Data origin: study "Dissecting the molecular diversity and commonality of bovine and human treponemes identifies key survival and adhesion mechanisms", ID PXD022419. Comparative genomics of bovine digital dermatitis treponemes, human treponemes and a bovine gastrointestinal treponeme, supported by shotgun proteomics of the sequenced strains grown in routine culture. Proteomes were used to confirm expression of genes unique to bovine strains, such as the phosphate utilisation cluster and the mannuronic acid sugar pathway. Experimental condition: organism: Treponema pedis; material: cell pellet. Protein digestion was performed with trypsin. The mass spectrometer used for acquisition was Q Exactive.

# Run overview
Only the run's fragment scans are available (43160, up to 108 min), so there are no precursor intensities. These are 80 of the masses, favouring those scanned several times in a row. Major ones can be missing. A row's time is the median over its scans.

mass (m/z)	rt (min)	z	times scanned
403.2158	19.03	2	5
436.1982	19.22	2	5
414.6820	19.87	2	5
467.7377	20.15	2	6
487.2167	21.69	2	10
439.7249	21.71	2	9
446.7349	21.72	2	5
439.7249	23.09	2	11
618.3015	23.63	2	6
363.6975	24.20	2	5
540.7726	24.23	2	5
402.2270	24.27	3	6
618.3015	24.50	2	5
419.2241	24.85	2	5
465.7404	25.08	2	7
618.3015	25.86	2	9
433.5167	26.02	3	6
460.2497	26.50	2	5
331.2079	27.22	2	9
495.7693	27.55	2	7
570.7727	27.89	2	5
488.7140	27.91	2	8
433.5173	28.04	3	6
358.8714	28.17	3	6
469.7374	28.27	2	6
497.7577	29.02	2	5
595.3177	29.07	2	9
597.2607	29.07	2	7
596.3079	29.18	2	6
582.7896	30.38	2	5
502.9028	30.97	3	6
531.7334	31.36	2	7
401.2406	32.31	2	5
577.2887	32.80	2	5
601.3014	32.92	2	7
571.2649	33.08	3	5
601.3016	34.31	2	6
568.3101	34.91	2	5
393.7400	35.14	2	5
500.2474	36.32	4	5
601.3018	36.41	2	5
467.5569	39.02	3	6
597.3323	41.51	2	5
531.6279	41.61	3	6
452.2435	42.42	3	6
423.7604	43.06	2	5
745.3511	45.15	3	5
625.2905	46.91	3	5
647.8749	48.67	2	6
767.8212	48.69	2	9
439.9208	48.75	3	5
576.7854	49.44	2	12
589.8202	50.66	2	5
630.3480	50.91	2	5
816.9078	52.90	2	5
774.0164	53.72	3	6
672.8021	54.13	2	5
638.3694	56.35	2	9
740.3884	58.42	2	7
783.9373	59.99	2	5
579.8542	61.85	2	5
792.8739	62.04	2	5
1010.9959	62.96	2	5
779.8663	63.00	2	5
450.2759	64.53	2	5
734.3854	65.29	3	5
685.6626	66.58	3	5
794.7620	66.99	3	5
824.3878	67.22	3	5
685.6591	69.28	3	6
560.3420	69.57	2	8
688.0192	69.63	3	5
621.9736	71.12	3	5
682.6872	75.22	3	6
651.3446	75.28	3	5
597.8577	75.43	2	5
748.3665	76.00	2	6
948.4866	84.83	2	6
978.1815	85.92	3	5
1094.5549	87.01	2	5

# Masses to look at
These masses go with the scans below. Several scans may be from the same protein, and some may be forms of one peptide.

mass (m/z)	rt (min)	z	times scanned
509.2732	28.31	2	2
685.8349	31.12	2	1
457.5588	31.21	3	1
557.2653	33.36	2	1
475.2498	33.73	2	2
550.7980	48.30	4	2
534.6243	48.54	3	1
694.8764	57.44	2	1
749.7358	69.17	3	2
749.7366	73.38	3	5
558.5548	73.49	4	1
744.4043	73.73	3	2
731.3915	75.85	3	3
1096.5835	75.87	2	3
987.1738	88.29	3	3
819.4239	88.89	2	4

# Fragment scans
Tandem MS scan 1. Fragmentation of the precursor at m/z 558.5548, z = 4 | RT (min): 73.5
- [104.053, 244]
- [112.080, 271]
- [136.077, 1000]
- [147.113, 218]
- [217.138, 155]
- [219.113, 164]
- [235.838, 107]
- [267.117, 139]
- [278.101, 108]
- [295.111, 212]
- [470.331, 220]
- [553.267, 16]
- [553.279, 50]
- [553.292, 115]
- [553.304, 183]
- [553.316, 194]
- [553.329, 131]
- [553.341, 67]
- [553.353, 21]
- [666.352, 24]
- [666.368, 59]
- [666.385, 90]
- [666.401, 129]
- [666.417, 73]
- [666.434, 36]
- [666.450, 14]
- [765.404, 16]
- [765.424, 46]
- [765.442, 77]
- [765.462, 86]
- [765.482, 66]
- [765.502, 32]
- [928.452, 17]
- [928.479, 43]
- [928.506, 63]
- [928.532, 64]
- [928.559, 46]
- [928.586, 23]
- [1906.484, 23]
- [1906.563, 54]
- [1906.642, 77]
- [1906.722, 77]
Peak annotations:
  147.11 y1 +K
  470.33 y4 +PLL
  553.30 b5
  666.40 b6 +I
  765.46 b7 +V
  928.53 b8 +Y
  928.45 y8-H2O
  267.12 internal-YM-CO
  295.11 internal-YM
  104.05 imm. M
  136.08 imm. Y
What it could be:
- AIRPDIVYMLINC[Carbamidomethyl]SDPLLK, probability 90%

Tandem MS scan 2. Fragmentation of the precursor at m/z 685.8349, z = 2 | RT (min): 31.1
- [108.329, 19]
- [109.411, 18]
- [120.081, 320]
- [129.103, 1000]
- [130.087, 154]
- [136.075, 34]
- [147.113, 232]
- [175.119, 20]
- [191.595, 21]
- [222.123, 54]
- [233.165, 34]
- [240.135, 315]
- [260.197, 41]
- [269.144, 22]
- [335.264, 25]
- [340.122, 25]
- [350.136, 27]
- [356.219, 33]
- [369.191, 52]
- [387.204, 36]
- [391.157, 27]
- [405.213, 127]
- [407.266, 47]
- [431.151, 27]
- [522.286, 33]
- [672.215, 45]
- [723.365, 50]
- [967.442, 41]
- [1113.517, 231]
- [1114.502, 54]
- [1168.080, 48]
Peak annotations:
  147.11 y1 +K
  260.20 y2 +I
  407.27 y3 +F
  522.29 y4 +D
  723.37 y6 +NS
  1113.52 y9 +FEN
  405.21 b3 +EKF
  129.10 y1-H2O
  130.09 y1-NH3
  240.14 b2-H2O
  387.20 b3-H2O
  350.14 internal-SDF
  431.15 internal-NNSD
  120.08 imm. F
What it could be:
- EKFENNSDFIK, probability 99%

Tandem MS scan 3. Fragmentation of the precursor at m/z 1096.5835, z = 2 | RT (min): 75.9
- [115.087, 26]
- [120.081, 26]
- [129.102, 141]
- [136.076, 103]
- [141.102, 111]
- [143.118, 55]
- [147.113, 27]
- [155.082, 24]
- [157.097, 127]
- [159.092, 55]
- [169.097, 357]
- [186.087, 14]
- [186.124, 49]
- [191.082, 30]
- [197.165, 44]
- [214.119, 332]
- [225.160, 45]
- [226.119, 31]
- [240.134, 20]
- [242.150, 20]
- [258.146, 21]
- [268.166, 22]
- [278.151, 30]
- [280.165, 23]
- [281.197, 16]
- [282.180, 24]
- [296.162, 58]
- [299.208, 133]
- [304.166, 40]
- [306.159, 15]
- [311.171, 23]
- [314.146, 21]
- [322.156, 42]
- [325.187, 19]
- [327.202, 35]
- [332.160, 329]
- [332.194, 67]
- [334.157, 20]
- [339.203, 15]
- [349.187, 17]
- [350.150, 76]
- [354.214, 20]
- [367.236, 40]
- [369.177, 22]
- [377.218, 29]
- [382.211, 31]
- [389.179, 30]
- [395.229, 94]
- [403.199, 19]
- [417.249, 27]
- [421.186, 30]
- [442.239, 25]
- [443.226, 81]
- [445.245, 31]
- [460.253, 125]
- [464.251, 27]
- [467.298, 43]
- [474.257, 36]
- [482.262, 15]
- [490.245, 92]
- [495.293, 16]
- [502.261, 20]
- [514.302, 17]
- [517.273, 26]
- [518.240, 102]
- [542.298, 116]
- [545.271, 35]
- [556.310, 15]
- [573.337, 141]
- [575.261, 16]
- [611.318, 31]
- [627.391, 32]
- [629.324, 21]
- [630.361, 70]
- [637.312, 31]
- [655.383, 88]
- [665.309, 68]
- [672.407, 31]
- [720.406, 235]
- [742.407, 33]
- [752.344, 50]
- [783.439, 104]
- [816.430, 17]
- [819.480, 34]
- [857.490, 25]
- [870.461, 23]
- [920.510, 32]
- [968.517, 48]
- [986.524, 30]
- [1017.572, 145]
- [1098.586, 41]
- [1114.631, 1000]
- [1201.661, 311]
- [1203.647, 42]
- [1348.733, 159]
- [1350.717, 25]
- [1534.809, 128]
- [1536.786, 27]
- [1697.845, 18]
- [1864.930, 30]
Peak annotations:
  147.11 y1 +K
  332.19 y3 +GQ
  460.25 y4 +Q
  573.34 y5 +L
  720.41 y6 +F
  819.48 y7 +V
  1017.57 y9 +PT
  1114.63 y10 +P
  1201.66 y11 +S
  1348.73 y12 +F
  1534.81 y13 +W
  157.10 b2 +GV
  214.12 b3 +G
  327.20 b4 +L
  495.29 b6 +PA
  258.15 y2-NH3
  442.24 y4-H2O
  443.23 y4-NH3
  556.31 y5-NH3
  129.10 a2
  186.12 a3
  299.21 a4
  467.30 a6
  141.10 internal-PA-CO
  169.10 internal-PA
  186.09 internal-QG
  242.15 internal-LQ
  268.17 internal-GLP
  278.15 internal-PPT-H2O
  282.18 internal-LPA
  296.16 internal-PPT
  306.16 internal-WF-CO
  314.15 internal-QGQ
  322.16 internal-YW-CO
  332.16 internal-PAY
  334.16 internal-WF
  339.20 internal-GLPA
  350.15 internal-YW
  367.24 internal-VGLP
  395.23 internal-PPTV
  421.19 internal-AYW
  445.25 internal-LPAY
  518.24 internal-PAYW
  542.30 internal-PPTVF
  655.38 internal-PPTVFL
  665.31 internal-PAYWF
  752.34 internal-PAYWFS
  120.08 imm. F
  136.08 imm. Y
  159.09 imm. W
What it could be:
- GVGLPAYWFSPPTVFLQGQK, probability 99%

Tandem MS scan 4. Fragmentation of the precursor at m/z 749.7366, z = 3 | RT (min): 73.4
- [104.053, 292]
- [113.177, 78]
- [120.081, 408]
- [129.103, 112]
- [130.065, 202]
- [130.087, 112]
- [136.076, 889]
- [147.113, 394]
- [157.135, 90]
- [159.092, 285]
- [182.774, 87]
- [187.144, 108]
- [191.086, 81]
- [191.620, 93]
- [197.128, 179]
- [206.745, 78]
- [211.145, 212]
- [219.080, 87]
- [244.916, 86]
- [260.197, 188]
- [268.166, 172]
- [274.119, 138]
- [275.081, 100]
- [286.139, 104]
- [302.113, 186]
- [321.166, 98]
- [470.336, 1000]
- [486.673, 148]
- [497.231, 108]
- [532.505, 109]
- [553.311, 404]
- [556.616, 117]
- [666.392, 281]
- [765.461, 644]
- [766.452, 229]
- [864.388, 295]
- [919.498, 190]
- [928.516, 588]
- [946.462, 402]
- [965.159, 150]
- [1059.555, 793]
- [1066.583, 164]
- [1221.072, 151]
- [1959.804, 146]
Compared with scan 1, the neutral mass is about 16.00 Da heavier. Shared peaks include scan 1's b5, b6, b7, b8, y1 and y4.
Peak annotations:
  147.11 y1 +K
  260.20 y2 +L
  187.14 y3++ +L
  470.34 y4 +P
  946.46 y8
  1059.56 y9 +I
  553.31 b5
  666.39 b6 +I
  765.46 b7 +V
  928.52 b8 +Y
  129.10 y1-H2O
  130.09 y1-NH3
  157.14 a2
  211.15 internal-PL
  275.08 internal-NC[Carbamidomethyl]
  104.05 imm. M
  136.08 imm. Y
What it could be:
- AIRPDIVYM[Oxidation]LINC[Carbamidomethyl]SDPLLK, probability 99%

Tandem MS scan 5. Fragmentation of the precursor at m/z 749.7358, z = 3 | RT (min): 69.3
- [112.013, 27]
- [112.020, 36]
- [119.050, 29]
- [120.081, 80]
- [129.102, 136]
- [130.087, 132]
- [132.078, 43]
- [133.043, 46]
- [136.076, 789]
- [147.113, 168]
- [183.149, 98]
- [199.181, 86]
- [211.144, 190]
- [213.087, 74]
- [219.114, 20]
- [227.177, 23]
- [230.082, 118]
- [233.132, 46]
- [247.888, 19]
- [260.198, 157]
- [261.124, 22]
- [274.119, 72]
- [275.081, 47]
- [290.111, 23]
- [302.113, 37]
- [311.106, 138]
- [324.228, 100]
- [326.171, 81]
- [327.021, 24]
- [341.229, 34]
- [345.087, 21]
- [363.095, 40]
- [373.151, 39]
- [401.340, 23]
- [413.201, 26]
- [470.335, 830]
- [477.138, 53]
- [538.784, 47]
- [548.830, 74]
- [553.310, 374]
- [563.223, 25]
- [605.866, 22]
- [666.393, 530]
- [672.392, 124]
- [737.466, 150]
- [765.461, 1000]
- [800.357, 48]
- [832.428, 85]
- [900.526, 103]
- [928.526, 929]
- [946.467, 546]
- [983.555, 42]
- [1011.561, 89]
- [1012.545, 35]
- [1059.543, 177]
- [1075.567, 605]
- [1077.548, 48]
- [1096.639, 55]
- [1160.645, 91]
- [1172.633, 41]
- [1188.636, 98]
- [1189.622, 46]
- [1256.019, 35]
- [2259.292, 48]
The same precursor as scan 4, but 4 min earlier. Shared peaks include scan 4's b6, b7, b8, y1, y2, y4, y8 and y9.
Peak annotations:
  147.11 y1 +K
  260.20 y2 +L
  470.34 y4 +PL
  672.39 y6 +SD
  832.43 y7 +C[Carbamidomethyl]
  946.47 y8 +N
  1059.54 y9 +I
  1172.63 y10 +L
  341.23 b3 +AIR
  553.31 b5 +PD
  666.39 b6 +I
  765.46 b7 +V
  928.53 b8 +Y
  1075.57 b9 +M[Oxidation]
  1188.64 b10 +L
  129.10 y1-H2O
  130.09 y1-NH3
  1011.56 b9-CH4SO
  737.47 a7
  900.53 a8
  1160.65 a10
  183.15 internal-PL-CO
  199.18 internal-LI-CO
  211.14 internal-PL
  213.09 internal-PD
  227.18 internal-LI
  233.13 internal-M[Oxidation]L-CO
  261.12 internal-M[Oxidation]L
  275.08 internal-NC[Carbamidomethyl]
  311.11 internal-YM[Oxidation]
  324.23 internal-PLL
  326.17 internal-PDI
  345.09 internal-C[Carbamidomethyl]SD-H2O
  363.10 internal-C[Carbamidomethyl]SD
  413.20 internal-SDPL
  477.14 internal-NC[Carbamidomethyl]SD
  133.04 imm. C(cam)
  136.08 imm. Y
What it could be:
- AIRPDIVYM[Oxidation]LINC[Carbamidomethyl]SDPLLK, probability 99%

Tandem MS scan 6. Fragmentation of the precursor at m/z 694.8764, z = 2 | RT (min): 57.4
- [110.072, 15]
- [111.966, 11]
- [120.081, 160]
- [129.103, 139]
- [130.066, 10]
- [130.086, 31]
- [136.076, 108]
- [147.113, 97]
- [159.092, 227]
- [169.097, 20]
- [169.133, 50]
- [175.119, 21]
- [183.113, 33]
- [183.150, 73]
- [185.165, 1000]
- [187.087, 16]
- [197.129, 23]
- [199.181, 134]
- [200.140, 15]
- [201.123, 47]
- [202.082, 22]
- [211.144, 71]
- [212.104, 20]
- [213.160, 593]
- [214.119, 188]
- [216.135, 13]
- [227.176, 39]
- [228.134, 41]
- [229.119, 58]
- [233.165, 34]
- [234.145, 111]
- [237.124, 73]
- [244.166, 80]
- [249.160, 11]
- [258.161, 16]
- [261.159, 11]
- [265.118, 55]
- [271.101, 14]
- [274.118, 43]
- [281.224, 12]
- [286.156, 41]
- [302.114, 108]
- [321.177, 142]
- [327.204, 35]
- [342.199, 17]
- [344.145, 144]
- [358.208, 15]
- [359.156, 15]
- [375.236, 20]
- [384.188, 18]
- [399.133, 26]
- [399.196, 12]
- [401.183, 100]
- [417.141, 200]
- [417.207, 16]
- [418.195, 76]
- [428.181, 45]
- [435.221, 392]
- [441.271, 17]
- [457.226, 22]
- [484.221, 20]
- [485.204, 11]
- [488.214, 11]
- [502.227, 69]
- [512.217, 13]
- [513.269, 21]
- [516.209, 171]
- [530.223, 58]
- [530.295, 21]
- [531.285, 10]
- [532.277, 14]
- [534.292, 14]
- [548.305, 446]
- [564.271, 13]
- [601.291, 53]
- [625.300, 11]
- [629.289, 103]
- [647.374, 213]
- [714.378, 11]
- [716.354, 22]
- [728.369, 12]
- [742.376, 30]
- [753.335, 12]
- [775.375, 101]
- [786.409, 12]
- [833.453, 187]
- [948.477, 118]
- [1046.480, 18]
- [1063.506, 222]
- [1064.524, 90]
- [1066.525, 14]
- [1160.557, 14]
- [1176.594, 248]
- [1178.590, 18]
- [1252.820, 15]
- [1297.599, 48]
Peak annotations:
  147.11 y1 +K
  234.15 y2 +S
  321.18 y3 +S
  435.22 y4 +N
  548.31 y5 +I
  647.37 y6 +V
  833.45 y7 +W
  948.48 y8 +D
  1063.51 y9 +D
  1176.59 y10 +L
  213.16 b2 +VL
  441.27 b4 +LD
  742.38 b6 +DW
  129.10 y1-H2O
  130.09 y1-NH3
  216.14 y2-H2O
  417.21 y4-H2O
  418.20 y4-NH3
  530.30 y5-H2O
  1046.48 y9-NH3
  185.17 a2
  714.38 a6
  199.18 internal-LL-CO
  200.14 internal-IN-CO
  201.12 internal-LD-CO
  202.08 internal-NS
  227.18 internal-LL
  228.13 internal-IN
  229.12 internal-LD
  258.16 internal-WV-CO
  274.12 internal-DW-CO
  286.16 internal-WV
  302.11 internal-DW
  327.20 internal-VIN
  344.15 internal-LDD
  401.18 internal-DWV
  417.14 internal-DDW
  516.21 internal-DDWV
  530.22 internal-LDDW
  159.09 imm. W
What it could be:
- VLLDDWVINSSK, probability 99%

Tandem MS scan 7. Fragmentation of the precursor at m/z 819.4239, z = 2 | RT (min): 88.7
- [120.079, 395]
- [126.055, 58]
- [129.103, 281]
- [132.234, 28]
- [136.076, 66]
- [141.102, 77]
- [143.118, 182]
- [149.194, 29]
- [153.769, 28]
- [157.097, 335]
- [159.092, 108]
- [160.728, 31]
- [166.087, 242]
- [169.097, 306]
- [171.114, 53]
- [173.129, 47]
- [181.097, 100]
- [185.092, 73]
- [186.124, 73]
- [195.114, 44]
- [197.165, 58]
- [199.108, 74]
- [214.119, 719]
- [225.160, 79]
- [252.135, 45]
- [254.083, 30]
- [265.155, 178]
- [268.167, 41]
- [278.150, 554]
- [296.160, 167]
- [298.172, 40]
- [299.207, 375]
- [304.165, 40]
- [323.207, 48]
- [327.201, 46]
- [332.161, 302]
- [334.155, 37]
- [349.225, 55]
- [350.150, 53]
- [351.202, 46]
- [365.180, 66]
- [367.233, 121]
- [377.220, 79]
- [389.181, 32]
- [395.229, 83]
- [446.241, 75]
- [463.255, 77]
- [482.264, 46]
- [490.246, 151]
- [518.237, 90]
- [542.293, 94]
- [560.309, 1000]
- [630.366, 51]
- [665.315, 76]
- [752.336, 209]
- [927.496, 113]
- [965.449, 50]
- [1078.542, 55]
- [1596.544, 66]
Against scan 3, the neutral mass is about 554.32 Da lighter. Recurring here: that scan's b2, b3 and b4. Shifted by that mass: that scan's y6 to 166.09 (y1 here), y7 to 265.16 (y2 here), y9 to 463.26 (y4 here), y10 to 560.31 (y5 here).
Peak annotations:
  166.09 y1 +F
  265.16 y2 +V
  463.26 y4 +PT
  560.31 y5 +P
  157.10 b2 +GV
  214.12 b3 +G
  327.20 b4 +L
  1078.54 b10
  542.29 y5-H2O
  129.10 a2
  186.12 a3
  299.21 a4
  141.10 internal-PA-CO
  143.12 internal-GL-CO
  169.10 internal-PA
  171.11 internal-GL
  181.10 internal-PT-H2O
  185.09 internal-SP
  195.11 internal-PP
  199.11 internal-PT
  268.17 internal-GLP
  278.15 internal-PPT-H2O
  296.16 internal-PPT
  332.16 internal-PAY
  334.16 internal-WF
  350.15 internal-YW
  367.23 internal-VGLP
  395.23 internal-PPTV
  518.24 internal-PAYW
  752.34 internal-PAYWFS
  120.08 imm. F
  136.08 imm. Y
  159.09 imm. W
What it could be:
- GVGLPAYWFSPPTVF, probability 99%

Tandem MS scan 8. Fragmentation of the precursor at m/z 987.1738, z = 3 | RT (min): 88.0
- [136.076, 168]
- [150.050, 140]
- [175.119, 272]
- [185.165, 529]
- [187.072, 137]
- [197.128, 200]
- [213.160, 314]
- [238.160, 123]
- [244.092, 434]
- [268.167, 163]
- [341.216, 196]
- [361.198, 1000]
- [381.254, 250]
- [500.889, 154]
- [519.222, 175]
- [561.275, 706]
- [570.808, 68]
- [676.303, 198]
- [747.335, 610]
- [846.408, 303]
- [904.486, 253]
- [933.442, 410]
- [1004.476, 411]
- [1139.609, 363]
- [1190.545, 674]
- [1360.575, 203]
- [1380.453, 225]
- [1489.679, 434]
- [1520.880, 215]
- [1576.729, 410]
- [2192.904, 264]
Peak annotations:
  175.12 y1 +R
  361.20 y2 +W
  561.28 y4 +AE
  676.30 y5 +D
  747.34 y6 +A
  846.41 y7 +V
  933.44 y8 +S
  1004.48 y9 +A
  1190.55 y11 +DA
  1489.68 y14 +GEI
  1576.73 y15 +S
  213.16 b2 +VI
  341.22 b3 +Q
  1139.61 b11-H2O
  185.17 a2
  187.07 internal-GE
  197.13 internal-PV
  244.09 internal-QD
  268.17 internal-PVA
  136.08 imm. Y
What it could be:
- VIQDPVAIYSALLSGEIDAASVADAEWR, probability 90%

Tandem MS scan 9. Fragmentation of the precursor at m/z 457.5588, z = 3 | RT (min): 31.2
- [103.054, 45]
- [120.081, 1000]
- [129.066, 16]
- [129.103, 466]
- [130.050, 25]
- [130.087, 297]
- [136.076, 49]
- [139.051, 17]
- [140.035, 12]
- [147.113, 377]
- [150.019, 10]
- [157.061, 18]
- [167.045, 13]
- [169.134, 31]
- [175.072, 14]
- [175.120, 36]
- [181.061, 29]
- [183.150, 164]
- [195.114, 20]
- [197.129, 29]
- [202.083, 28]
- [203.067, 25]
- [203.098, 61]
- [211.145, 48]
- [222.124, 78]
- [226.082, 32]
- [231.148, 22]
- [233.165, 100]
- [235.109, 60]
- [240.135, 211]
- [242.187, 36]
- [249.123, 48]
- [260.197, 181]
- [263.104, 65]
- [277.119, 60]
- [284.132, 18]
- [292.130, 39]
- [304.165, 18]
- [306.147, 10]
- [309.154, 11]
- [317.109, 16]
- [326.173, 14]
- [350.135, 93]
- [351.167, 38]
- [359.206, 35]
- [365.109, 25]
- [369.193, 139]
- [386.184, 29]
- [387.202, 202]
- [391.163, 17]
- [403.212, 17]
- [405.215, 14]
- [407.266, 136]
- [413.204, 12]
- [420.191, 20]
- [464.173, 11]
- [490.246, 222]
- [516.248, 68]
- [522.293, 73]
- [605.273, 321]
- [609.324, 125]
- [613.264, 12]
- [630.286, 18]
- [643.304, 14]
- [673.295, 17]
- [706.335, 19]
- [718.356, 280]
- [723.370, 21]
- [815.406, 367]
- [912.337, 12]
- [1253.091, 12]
The same neutral mass as scan 2, in a different charge state and at about the same time. Shared peaks include scan 2's b3, y1, y2, y3, y4 and y6.
Peak annotations:
  147.11 y1 +K
  260.20 y2 +I
  407.27 y3 +F
  522.29 y4 +D
  609.32 y5 +S
  723.37 y6 +N
  405.22 b3 +EKF
  129.10 y1-H2O
  130.09 y1-NH3
  242.19 y2-H2O
  706.34 y6-NH3
  240.14 b2-H2O
  387.20 b3-H2O
  516.25 b4-H2O
  630.29 b5-H2O
  175.07 internal-SD-CO
  202.08 internal-NS
  203.07 internal-SD
  235.11 internal-DF-CO
  249.12 internal-FE-CO
  263.10 internal-DF
  277.12 internal-FE
  317.11 internal-NSD
  350.14 internal-SDF
  391.16 internal-FEN
  120.08 imm. F
What it could be:
- EKFENNSDFIK, probability 99%
Another precursor seems to contribute: VPLDSPMR/2 at m/z 457.74, with y1 175.12, b2 197.13, y3 403.21, y4 490.25, y5 605.27, y6 718.36, y7 815.41

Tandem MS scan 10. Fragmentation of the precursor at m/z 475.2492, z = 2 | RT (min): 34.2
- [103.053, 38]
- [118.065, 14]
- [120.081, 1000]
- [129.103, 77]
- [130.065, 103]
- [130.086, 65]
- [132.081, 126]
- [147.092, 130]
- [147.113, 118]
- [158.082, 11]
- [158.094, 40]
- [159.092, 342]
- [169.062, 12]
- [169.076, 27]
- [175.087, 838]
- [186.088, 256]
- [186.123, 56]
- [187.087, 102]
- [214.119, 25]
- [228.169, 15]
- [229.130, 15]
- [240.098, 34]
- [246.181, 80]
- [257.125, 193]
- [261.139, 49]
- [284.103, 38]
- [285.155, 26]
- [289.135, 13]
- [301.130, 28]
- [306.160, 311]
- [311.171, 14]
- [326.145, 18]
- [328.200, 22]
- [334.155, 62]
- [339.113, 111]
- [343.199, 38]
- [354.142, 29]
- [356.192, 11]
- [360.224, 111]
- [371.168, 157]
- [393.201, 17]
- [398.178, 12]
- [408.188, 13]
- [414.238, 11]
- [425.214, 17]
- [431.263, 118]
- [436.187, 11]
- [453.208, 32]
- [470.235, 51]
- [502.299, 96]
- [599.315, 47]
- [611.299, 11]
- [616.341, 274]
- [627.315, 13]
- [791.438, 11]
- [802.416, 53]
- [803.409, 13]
Peak annotations:
  147.11 y1 +K
  246.18 y2 +V
  360.22 y3 +N
  431.26 y4 +A
  502.30 y5 +A
  616.34 y6 +N
  802.42 y7 +W
  334.16 b2 +FW
  129.10 y1-H2O
  130.09 y1-NH3
  228.17 y2-H2O
  343.20 y3-NH3
  414.24 y4-NH3
  599.32 y6-NH3
  393.20 y7-NH3++
  306.16 a2
  158.09 internal-NA-CO
  186.09 internal-NA
  186.12 internal-NV-CO
  214.12 internal-NV
  257.13 internal-NAA
  285.16 internal-ANV
  301.13 internal-WN
  356.19 internal-AANV
  371.17 internal-NAAN
  120.08 imm. F
  159.09 imm. W
What it could be:
- FWNAANVK, probability 99%

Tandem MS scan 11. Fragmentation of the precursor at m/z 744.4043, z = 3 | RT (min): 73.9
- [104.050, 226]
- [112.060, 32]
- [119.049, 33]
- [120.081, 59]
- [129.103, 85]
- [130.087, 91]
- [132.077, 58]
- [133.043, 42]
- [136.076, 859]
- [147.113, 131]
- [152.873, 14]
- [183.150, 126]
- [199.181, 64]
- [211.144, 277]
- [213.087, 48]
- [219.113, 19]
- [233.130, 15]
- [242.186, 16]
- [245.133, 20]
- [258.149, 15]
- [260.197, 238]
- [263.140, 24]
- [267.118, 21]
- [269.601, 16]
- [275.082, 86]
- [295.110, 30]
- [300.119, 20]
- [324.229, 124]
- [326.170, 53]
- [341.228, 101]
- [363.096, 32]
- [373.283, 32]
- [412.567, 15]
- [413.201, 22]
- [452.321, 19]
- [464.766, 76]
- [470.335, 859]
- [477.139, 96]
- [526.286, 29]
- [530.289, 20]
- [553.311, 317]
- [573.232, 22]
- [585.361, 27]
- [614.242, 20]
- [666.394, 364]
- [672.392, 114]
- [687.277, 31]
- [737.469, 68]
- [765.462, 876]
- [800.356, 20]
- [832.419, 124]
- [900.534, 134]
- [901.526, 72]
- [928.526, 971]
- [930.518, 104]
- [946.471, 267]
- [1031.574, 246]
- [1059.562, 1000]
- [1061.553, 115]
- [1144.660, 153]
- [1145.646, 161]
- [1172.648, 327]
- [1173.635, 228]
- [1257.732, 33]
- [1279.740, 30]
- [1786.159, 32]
Same neutral mass as scan 1, at another charge and at about the same time. Recurring here: that scan's b5, b6, b7, b8, y1 and y4.
Peak annotations:
  147.11 y1 +K
  260.20 y2 +L
  373.28 y3 +L
  470.34 y4 +P
  585.36 y5 +D
  672.39 y6 +S
  832.42 y7 +C[Carbamidomethyl]
  946.47 y8 +N
  341.23 b3 +AIR
  553.31 b5 +PD
  666.39 b6 +I
  765.46 b7 +V
  928.53 b8 +Y
  464.77 b8++
  1059.56 b9 +M
  530.29 b9++
  1172.65 b10 +L
  129.10 y1-H2O
  130.09 y1-NH3
  242.19 y2-H2O
  452.32 y4-H2O
  737.47 a7
  900.53 a8
  1031.57 a9
  1144.66 a10
  183.15 internal-PL-CO
  211.14 internal-PL
  213.09 internal-PD
  245.13 internal-ML
  263.14 internal-VY
  267.12 internal-YM-CO
  275.08 internal-NC[Carbamidomethyl]
  295.11 internal-YM
  300.12 internal-SDP
  324.23 internal-PLL
  326.17 internal-PDI
  363.10 internal-C[Carbamidomethyl]SD
  413.20 internal-SDPL
  477.14 internal-NC[Carbamidomethyl]SD
  104.05 imm. M
  133.04 imm. C(cam)
  136.08 imm. Y
What it could be:
- AIRPDIVYMLINC[Carbamidomethyl]SDPLLK, probability 99%

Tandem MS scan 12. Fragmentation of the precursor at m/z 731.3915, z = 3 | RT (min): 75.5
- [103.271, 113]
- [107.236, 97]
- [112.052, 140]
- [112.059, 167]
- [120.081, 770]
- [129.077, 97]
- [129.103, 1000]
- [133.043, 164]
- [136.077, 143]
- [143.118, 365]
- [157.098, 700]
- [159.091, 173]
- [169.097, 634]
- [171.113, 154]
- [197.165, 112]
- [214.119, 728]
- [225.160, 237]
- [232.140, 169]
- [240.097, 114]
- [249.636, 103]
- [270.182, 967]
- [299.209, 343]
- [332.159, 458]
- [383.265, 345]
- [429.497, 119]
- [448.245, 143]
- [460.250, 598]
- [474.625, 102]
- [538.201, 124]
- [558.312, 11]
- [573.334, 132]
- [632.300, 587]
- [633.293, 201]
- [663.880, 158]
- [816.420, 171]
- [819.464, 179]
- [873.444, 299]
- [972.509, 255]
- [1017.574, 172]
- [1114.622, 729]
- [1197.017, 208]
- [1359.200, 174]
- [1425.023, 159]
Same neutral mass as scan 3, at another charge and at about the same time. The peaks in common include that scan's b2, b3, y4, y5, y7, y9 and y10.
Peak annotations:
  460.25 y4
  573.33 y5 +L
  819.46 y7 +VF
  1017.57 y9 +PT
  1114.62 y10 +P
  157.10 b2 +GV
  214.12 b3 +G
  129.10 a2
  143.12 internal-GL-CO
  169.10 internal-PA
  171.11 internal-GL
  270.18 internal-VGL
  332.16 internal-PAY
  120.08 imm. F
  136.08 imm. Y
  159.09 imm. W
What it could be:
- GVGLPAYWFSPPTVFLQGQK, probability 90%
Another precursor seems to contribute: STC[Carbamidomethyl]MPVMGVAAIVGLAGDVEGR/3 at m/z 730.70, with y2 232.14, y6 632.30, y8 816.42, y9 873.44, y10 972.51

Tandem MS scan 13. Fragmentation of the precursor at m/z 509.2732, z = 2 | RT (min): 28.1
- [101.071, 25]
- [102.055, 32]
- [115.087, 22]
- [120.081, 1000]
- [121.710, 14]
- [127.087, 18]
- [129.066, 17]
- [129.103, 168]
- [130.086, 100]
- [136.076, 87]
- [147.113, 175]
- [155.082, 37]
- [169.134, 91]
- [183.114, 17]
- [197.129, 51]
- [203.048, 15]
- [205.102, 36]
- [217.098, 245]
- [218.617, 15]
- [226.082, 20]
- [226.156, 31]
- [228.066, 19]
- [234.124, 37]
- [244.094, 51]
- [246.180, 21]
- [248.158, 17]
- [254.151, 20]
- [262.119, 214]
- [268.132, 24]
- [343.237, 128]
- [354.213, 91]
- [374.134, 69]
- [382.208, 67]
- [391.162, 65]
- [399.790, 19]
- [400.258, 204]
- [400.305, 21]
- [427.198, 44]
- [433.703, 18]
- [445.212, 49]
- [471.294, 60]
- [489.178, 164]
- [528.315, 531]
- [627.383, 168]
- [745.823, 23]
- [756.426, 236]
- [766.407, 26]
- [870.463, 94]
Peak annotations:
  147.11 y1 +K
  246.18 y2 +V
  343.24 y3 +P
  400.26 y4 +G
  471.29 y5 +A
  528.32 y6 +G
  627.38 y7 +V
  756.43 y8 +E
  870.46 y9 +N
  262.12 b2 +FN
  391.16 b3 +E
  129.10 y1-H2O
  130.09 y1-NH3
  374.13 b3-NH3
  234.12 a2
  101.07 internal-GA-CO
  127.09 internal-GP-CO
  129.07 internal-GA
  155.08 internal-GP
  169.13 internal-PV-CO
  197.13 internal-PV
  226.08 internal-NE-H2O
  244.09 internal-NE
  254.15 internal-GPV
  102.06 imm. E
  120.08 imm. F
What it could be:
- FNEVGAGPVK, probability 99%

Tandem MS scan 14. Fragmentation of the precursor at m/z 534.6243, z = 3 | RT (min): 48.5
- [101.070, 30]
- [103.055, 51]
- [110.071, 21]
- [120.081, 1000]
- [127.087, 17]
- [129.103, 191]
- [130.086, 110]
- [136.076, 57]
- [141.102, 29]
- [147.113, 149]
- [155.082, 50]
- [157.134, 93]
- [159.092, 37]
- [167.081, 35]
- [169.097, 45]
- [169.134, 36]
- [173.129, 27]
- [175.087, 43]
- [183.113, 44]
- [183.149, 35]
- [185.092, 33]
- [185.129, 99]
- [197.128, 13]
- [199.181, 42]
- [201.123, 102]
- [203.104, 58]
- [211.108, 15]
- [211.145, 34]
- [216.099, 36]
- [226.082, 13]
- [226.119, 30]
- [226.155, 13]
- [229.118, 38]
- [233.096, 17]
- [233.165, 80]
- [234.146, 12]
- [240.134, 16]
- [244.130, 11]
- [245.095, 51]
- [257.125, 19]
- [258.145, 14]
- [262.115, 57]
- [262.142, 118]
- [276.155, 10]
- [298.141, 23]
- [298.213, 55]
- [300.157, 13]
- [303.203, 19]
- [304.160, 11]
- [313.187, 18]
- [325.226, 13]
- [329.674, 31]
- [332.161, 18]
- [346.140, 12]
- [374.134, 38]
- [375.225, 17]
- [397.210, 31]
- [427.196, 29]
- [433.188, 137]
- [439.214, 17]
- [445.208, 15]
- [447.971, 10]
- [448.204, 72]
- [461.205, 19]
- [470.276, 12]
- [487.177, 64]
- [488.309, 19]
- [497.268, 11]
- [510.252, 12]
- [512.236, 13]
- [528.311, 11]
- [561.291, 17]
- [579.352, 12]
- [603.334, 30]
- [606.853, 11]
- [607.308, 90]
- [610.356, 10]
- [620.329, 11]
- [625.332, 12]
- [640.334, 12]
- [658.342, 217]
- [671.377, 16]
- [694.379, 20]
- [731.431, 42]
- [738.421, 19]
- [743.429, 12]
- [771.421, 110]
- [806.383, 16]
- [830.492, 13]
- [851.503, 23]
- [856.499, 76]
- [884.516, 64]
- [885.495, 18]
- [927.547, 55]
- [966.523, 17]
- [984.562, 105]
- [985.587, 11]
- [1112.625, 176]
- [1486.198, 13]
Against scan 13, the neutral mass is about 584.32 Da heavier. The peaks in common include that scan's b2 and y1. Shifted by that mass: scan 13's y2 to 830.49 (y7 here), y3 to 927.55 (y8 here), y4 to 984.56 (y9 here), y6 to 1112.63 (y11 here).
Peak annotations:
  147.11 y1 +K
  262.14 y2 +D
  375.23 y3 +I
  488.31 y4 +L
  603.33 y5 +D
  731.43 y6 +K
  830.49 y7 +V
  927.55 y8 +P
  984.56 y9 +G
  528.31 y10++ +A
  1112.63 y11 +G
  262.12 b2 +FN
  129.10 y1-H2O
  130.09 y1-NH3
  244.13 y2-H2O
  245.10 b2-NH3
  374.13 b3-NH3
  127.09 internal-GP-CO
  155.08 internal-GP
  169.13 internal-PV-CO
  197.13 internal-PV
  201.12 internal-EV-CO
  211.11 internal-EV-H2O
  226.12 internal-AGP
  229.12 internal-EV
  120.08 imm. F
What it could be:
- FNEVGAGPVKDLIDK, probability 99%
Another precursor seems to contribute: ALIIPLGEDK/2 at m/z 534.82, with b2 185.13, b3 298.21, y4 448.20, y5 561.29, y6 658.34, y7 771.42

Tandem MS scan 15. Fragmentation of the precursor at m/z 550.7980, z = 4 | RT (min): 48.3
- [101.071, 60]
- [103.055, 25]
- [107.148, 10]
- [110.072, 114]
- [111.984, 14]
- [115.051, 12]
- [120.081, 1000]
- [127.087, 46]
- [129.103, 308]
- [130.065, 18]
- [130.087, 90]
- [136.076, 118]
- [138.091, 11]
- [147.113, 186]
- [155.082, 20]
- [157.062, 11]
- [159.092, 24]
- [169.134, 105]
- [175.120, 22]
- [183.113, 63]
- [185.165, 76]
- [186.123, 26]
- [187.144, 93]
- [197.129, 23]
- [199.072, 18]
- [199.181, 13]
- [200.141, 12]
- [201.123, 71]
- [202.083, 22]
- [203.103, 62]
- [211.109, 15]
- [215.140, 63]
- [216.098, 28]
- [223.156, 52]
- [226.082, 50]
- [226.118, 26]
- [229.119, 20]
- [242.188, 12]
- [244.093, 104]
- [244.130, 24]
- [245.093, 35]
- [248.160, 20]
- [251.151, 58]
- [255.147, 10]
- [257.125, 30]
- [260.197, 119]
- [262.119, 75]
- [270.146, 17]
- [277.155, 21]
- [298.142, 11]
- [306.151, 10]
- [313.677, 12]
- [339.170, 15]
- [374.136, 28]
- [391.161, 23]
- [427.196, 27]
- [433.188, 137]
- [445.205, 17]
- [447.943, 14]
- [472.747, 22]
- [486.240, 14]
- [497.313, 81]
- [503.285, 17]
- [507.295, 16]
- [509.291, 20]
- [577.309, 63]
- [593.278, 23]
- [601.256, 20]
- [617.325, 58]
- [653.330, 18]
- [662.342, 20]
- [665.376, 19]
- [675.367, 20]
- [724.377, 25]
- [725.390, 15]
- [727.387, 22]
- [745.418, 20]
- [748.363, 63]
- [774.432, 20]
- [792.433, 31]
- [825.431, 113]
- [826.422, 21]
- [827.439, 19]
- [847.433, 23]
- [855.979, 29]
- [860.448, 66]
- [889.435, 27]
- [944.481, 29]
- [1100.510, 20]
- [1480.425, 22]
Against scan 14, the neutral mass is about 598.31 Da heavier. Recurring here: that scan's b2 and y1. Moved by the same mass: that scan's y2 to 860.45 (y7 here).
Peak annotations:
  147.11 y1 +K
  260.20 y2 +L
  503.29 y4 +QD
  617.33 y5 +N
  745.42 y6 +K
  860.45 y7 +D
  665.38 y11++
  509.29 y13+++ +PV
  855.98 y16++ +GAG
  262.12 b2 +FN
  391.16 b3 +E
  792.43 b15++
  129.10 y1-H2O
  130.09 y1-NH3
  242.19 y2-H2O
  245.09 b2-NH3
  374.14 b3-NH3
  601.26 b6-NH3
  226.12 internal-AGP
  101.07 imm. Q
  120.08 imm. F
What it could be:
- FNEVGAGPVKDLIDKNQDLK, probability 99%

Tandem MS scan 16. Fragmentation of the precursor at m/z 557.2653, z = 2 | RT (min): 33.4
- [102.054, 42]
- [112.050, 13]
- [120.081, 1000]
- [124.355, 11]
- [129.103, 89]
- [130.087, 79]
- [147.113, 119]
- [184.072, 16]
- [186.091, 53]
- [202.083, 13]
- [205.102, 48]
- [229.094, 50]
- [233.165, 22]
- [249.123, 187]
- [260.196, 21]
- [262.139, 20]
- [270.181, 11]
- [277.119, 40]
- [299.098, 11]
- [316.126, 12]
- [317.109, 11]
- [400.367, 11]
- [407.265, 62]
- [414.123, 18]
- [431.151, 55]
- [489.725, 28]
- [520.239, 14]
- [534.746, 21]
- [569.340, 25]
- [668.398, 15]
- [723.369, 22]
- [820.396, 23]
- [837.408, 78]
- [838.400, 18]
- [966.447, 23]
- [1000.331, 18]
Compared with scan 9, this peptide measures about 257.14 Da lighter. The peaks in common include scan 9's y1, y2, y3 and y6.
Peak annotations:
  147.11 y1 +K
  260.20 y2 +I
  407.27 y3 +F
  723.37 y6 +NSD
  837.41 y7 +N
  966.45 y8 +E
  277.12 b2 +FE
  129.10 y1-H2O
  130.09 y1-NH3
  249.12 a2
  184.07 internal-NS-H2O
  202.08 internal-NS
  229.09 internal-NN
  299.10 internal-NSD-H2O
  316.13 internal-NNS
  317.11 internal-NSD
  431.15 internal-NNSD
  102.05 imm. E
  120.08 imm. F
What it could be:
- FENNSDFIK, probability 99%

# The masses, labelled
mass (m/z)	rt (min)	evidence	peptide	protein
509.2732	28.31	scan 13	FNEVGAGPVK	Oligopeptide ABC transporter substrate-bindingprotein (S6A4N0)
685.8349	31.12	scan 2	EKFENNSDFIK	Oligopeptide ABC transporter substrate-bindingprotein (S6A4N0)
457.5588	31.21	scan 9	EKFENNSDFIK	Oligopeptide ABC transporter substrate-bindingprotein (S6A4N0)
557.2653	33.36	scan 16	FENNSDFIK	Oligopeptide ABC transporter substrate-bindingprotein (S6A4N0)
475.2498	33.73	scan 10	FWNAANVK	Oligopeptide ABC transporter substrate-bindingprotein (S6A4N0)
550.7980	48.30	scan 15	FNEVGAGPVKDLIDKNQDLK	Oligopeptide ABC transporter substrate-bindingprotein (S6A4N0)
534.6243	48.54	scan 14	FNEVGAGPVKDLIDK	Oligopeptide ABC transporter substrate-bindingprotein (S6A4N0)
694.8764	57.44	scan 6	VLLDDWVINSSK	Oligopeptide ABC transporter substrate-bindingprotein (S6A4N0)
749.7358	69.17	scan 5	AIRPDIVYM[Oxidation]LINC[Carbamidomethyl]SDPLLK	Oligopeptide ABC transporter substrate-bindingprotein (S6A4N0)
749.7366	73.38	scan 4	AIRPDIVYM[Oxidation]LINC[Carbamidomethyl]SDPLLK	Oligopeptide ABC transporter substrate-bindingprotein (S6A4N0)
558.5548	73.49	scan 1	AIRPDIVYMLINC[Carbamidomethyl]SDPLLK	Oligopeptide ABC transporter substrate-bindingprotein (S6A4N0)
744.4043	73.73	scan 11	AIRPDIVYMLINC[Carbamidomethyl]SDPLLK	Oligopeptide ABC transporter substrate-bindingprotein (S6A4N0)
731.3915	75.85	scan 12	GVGLPAYWFSPPTVFLQGQK	Oligopeptide ABC transporter substrate-bindingprotein (S6A4N0)
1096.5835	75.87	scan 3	GVGLPAYWFSPPTVFLQGQK	Oligopeptide ABC transporter substrate-bindingprotein (S6A4N0)
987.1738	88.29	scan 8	VIQDPVAIYSALLSGEIDAASVADAEWR	Oligopeptide ABC transporter substrate-bindingprotein (S6A4N0)
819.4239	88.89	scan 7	GVGLPAYWFSPPTVF	Oligopeptide ABC transporter substrate-bindingprotein (S6A4N0)

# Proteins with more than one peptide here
- Scans 1, 2, 3, 4, 5, 6, 7, 8, 9, 10, 11, 12, 13, 14, 15 and 16: 11 peptides of Oligopeptide ABC transporter substrate-bindingprotein (TPE_2092, S6A4N0, Treponema pedis). These scans cover residues 211-222, 230-237, 245-283, 286-304 and 328-367 of its 546 residues.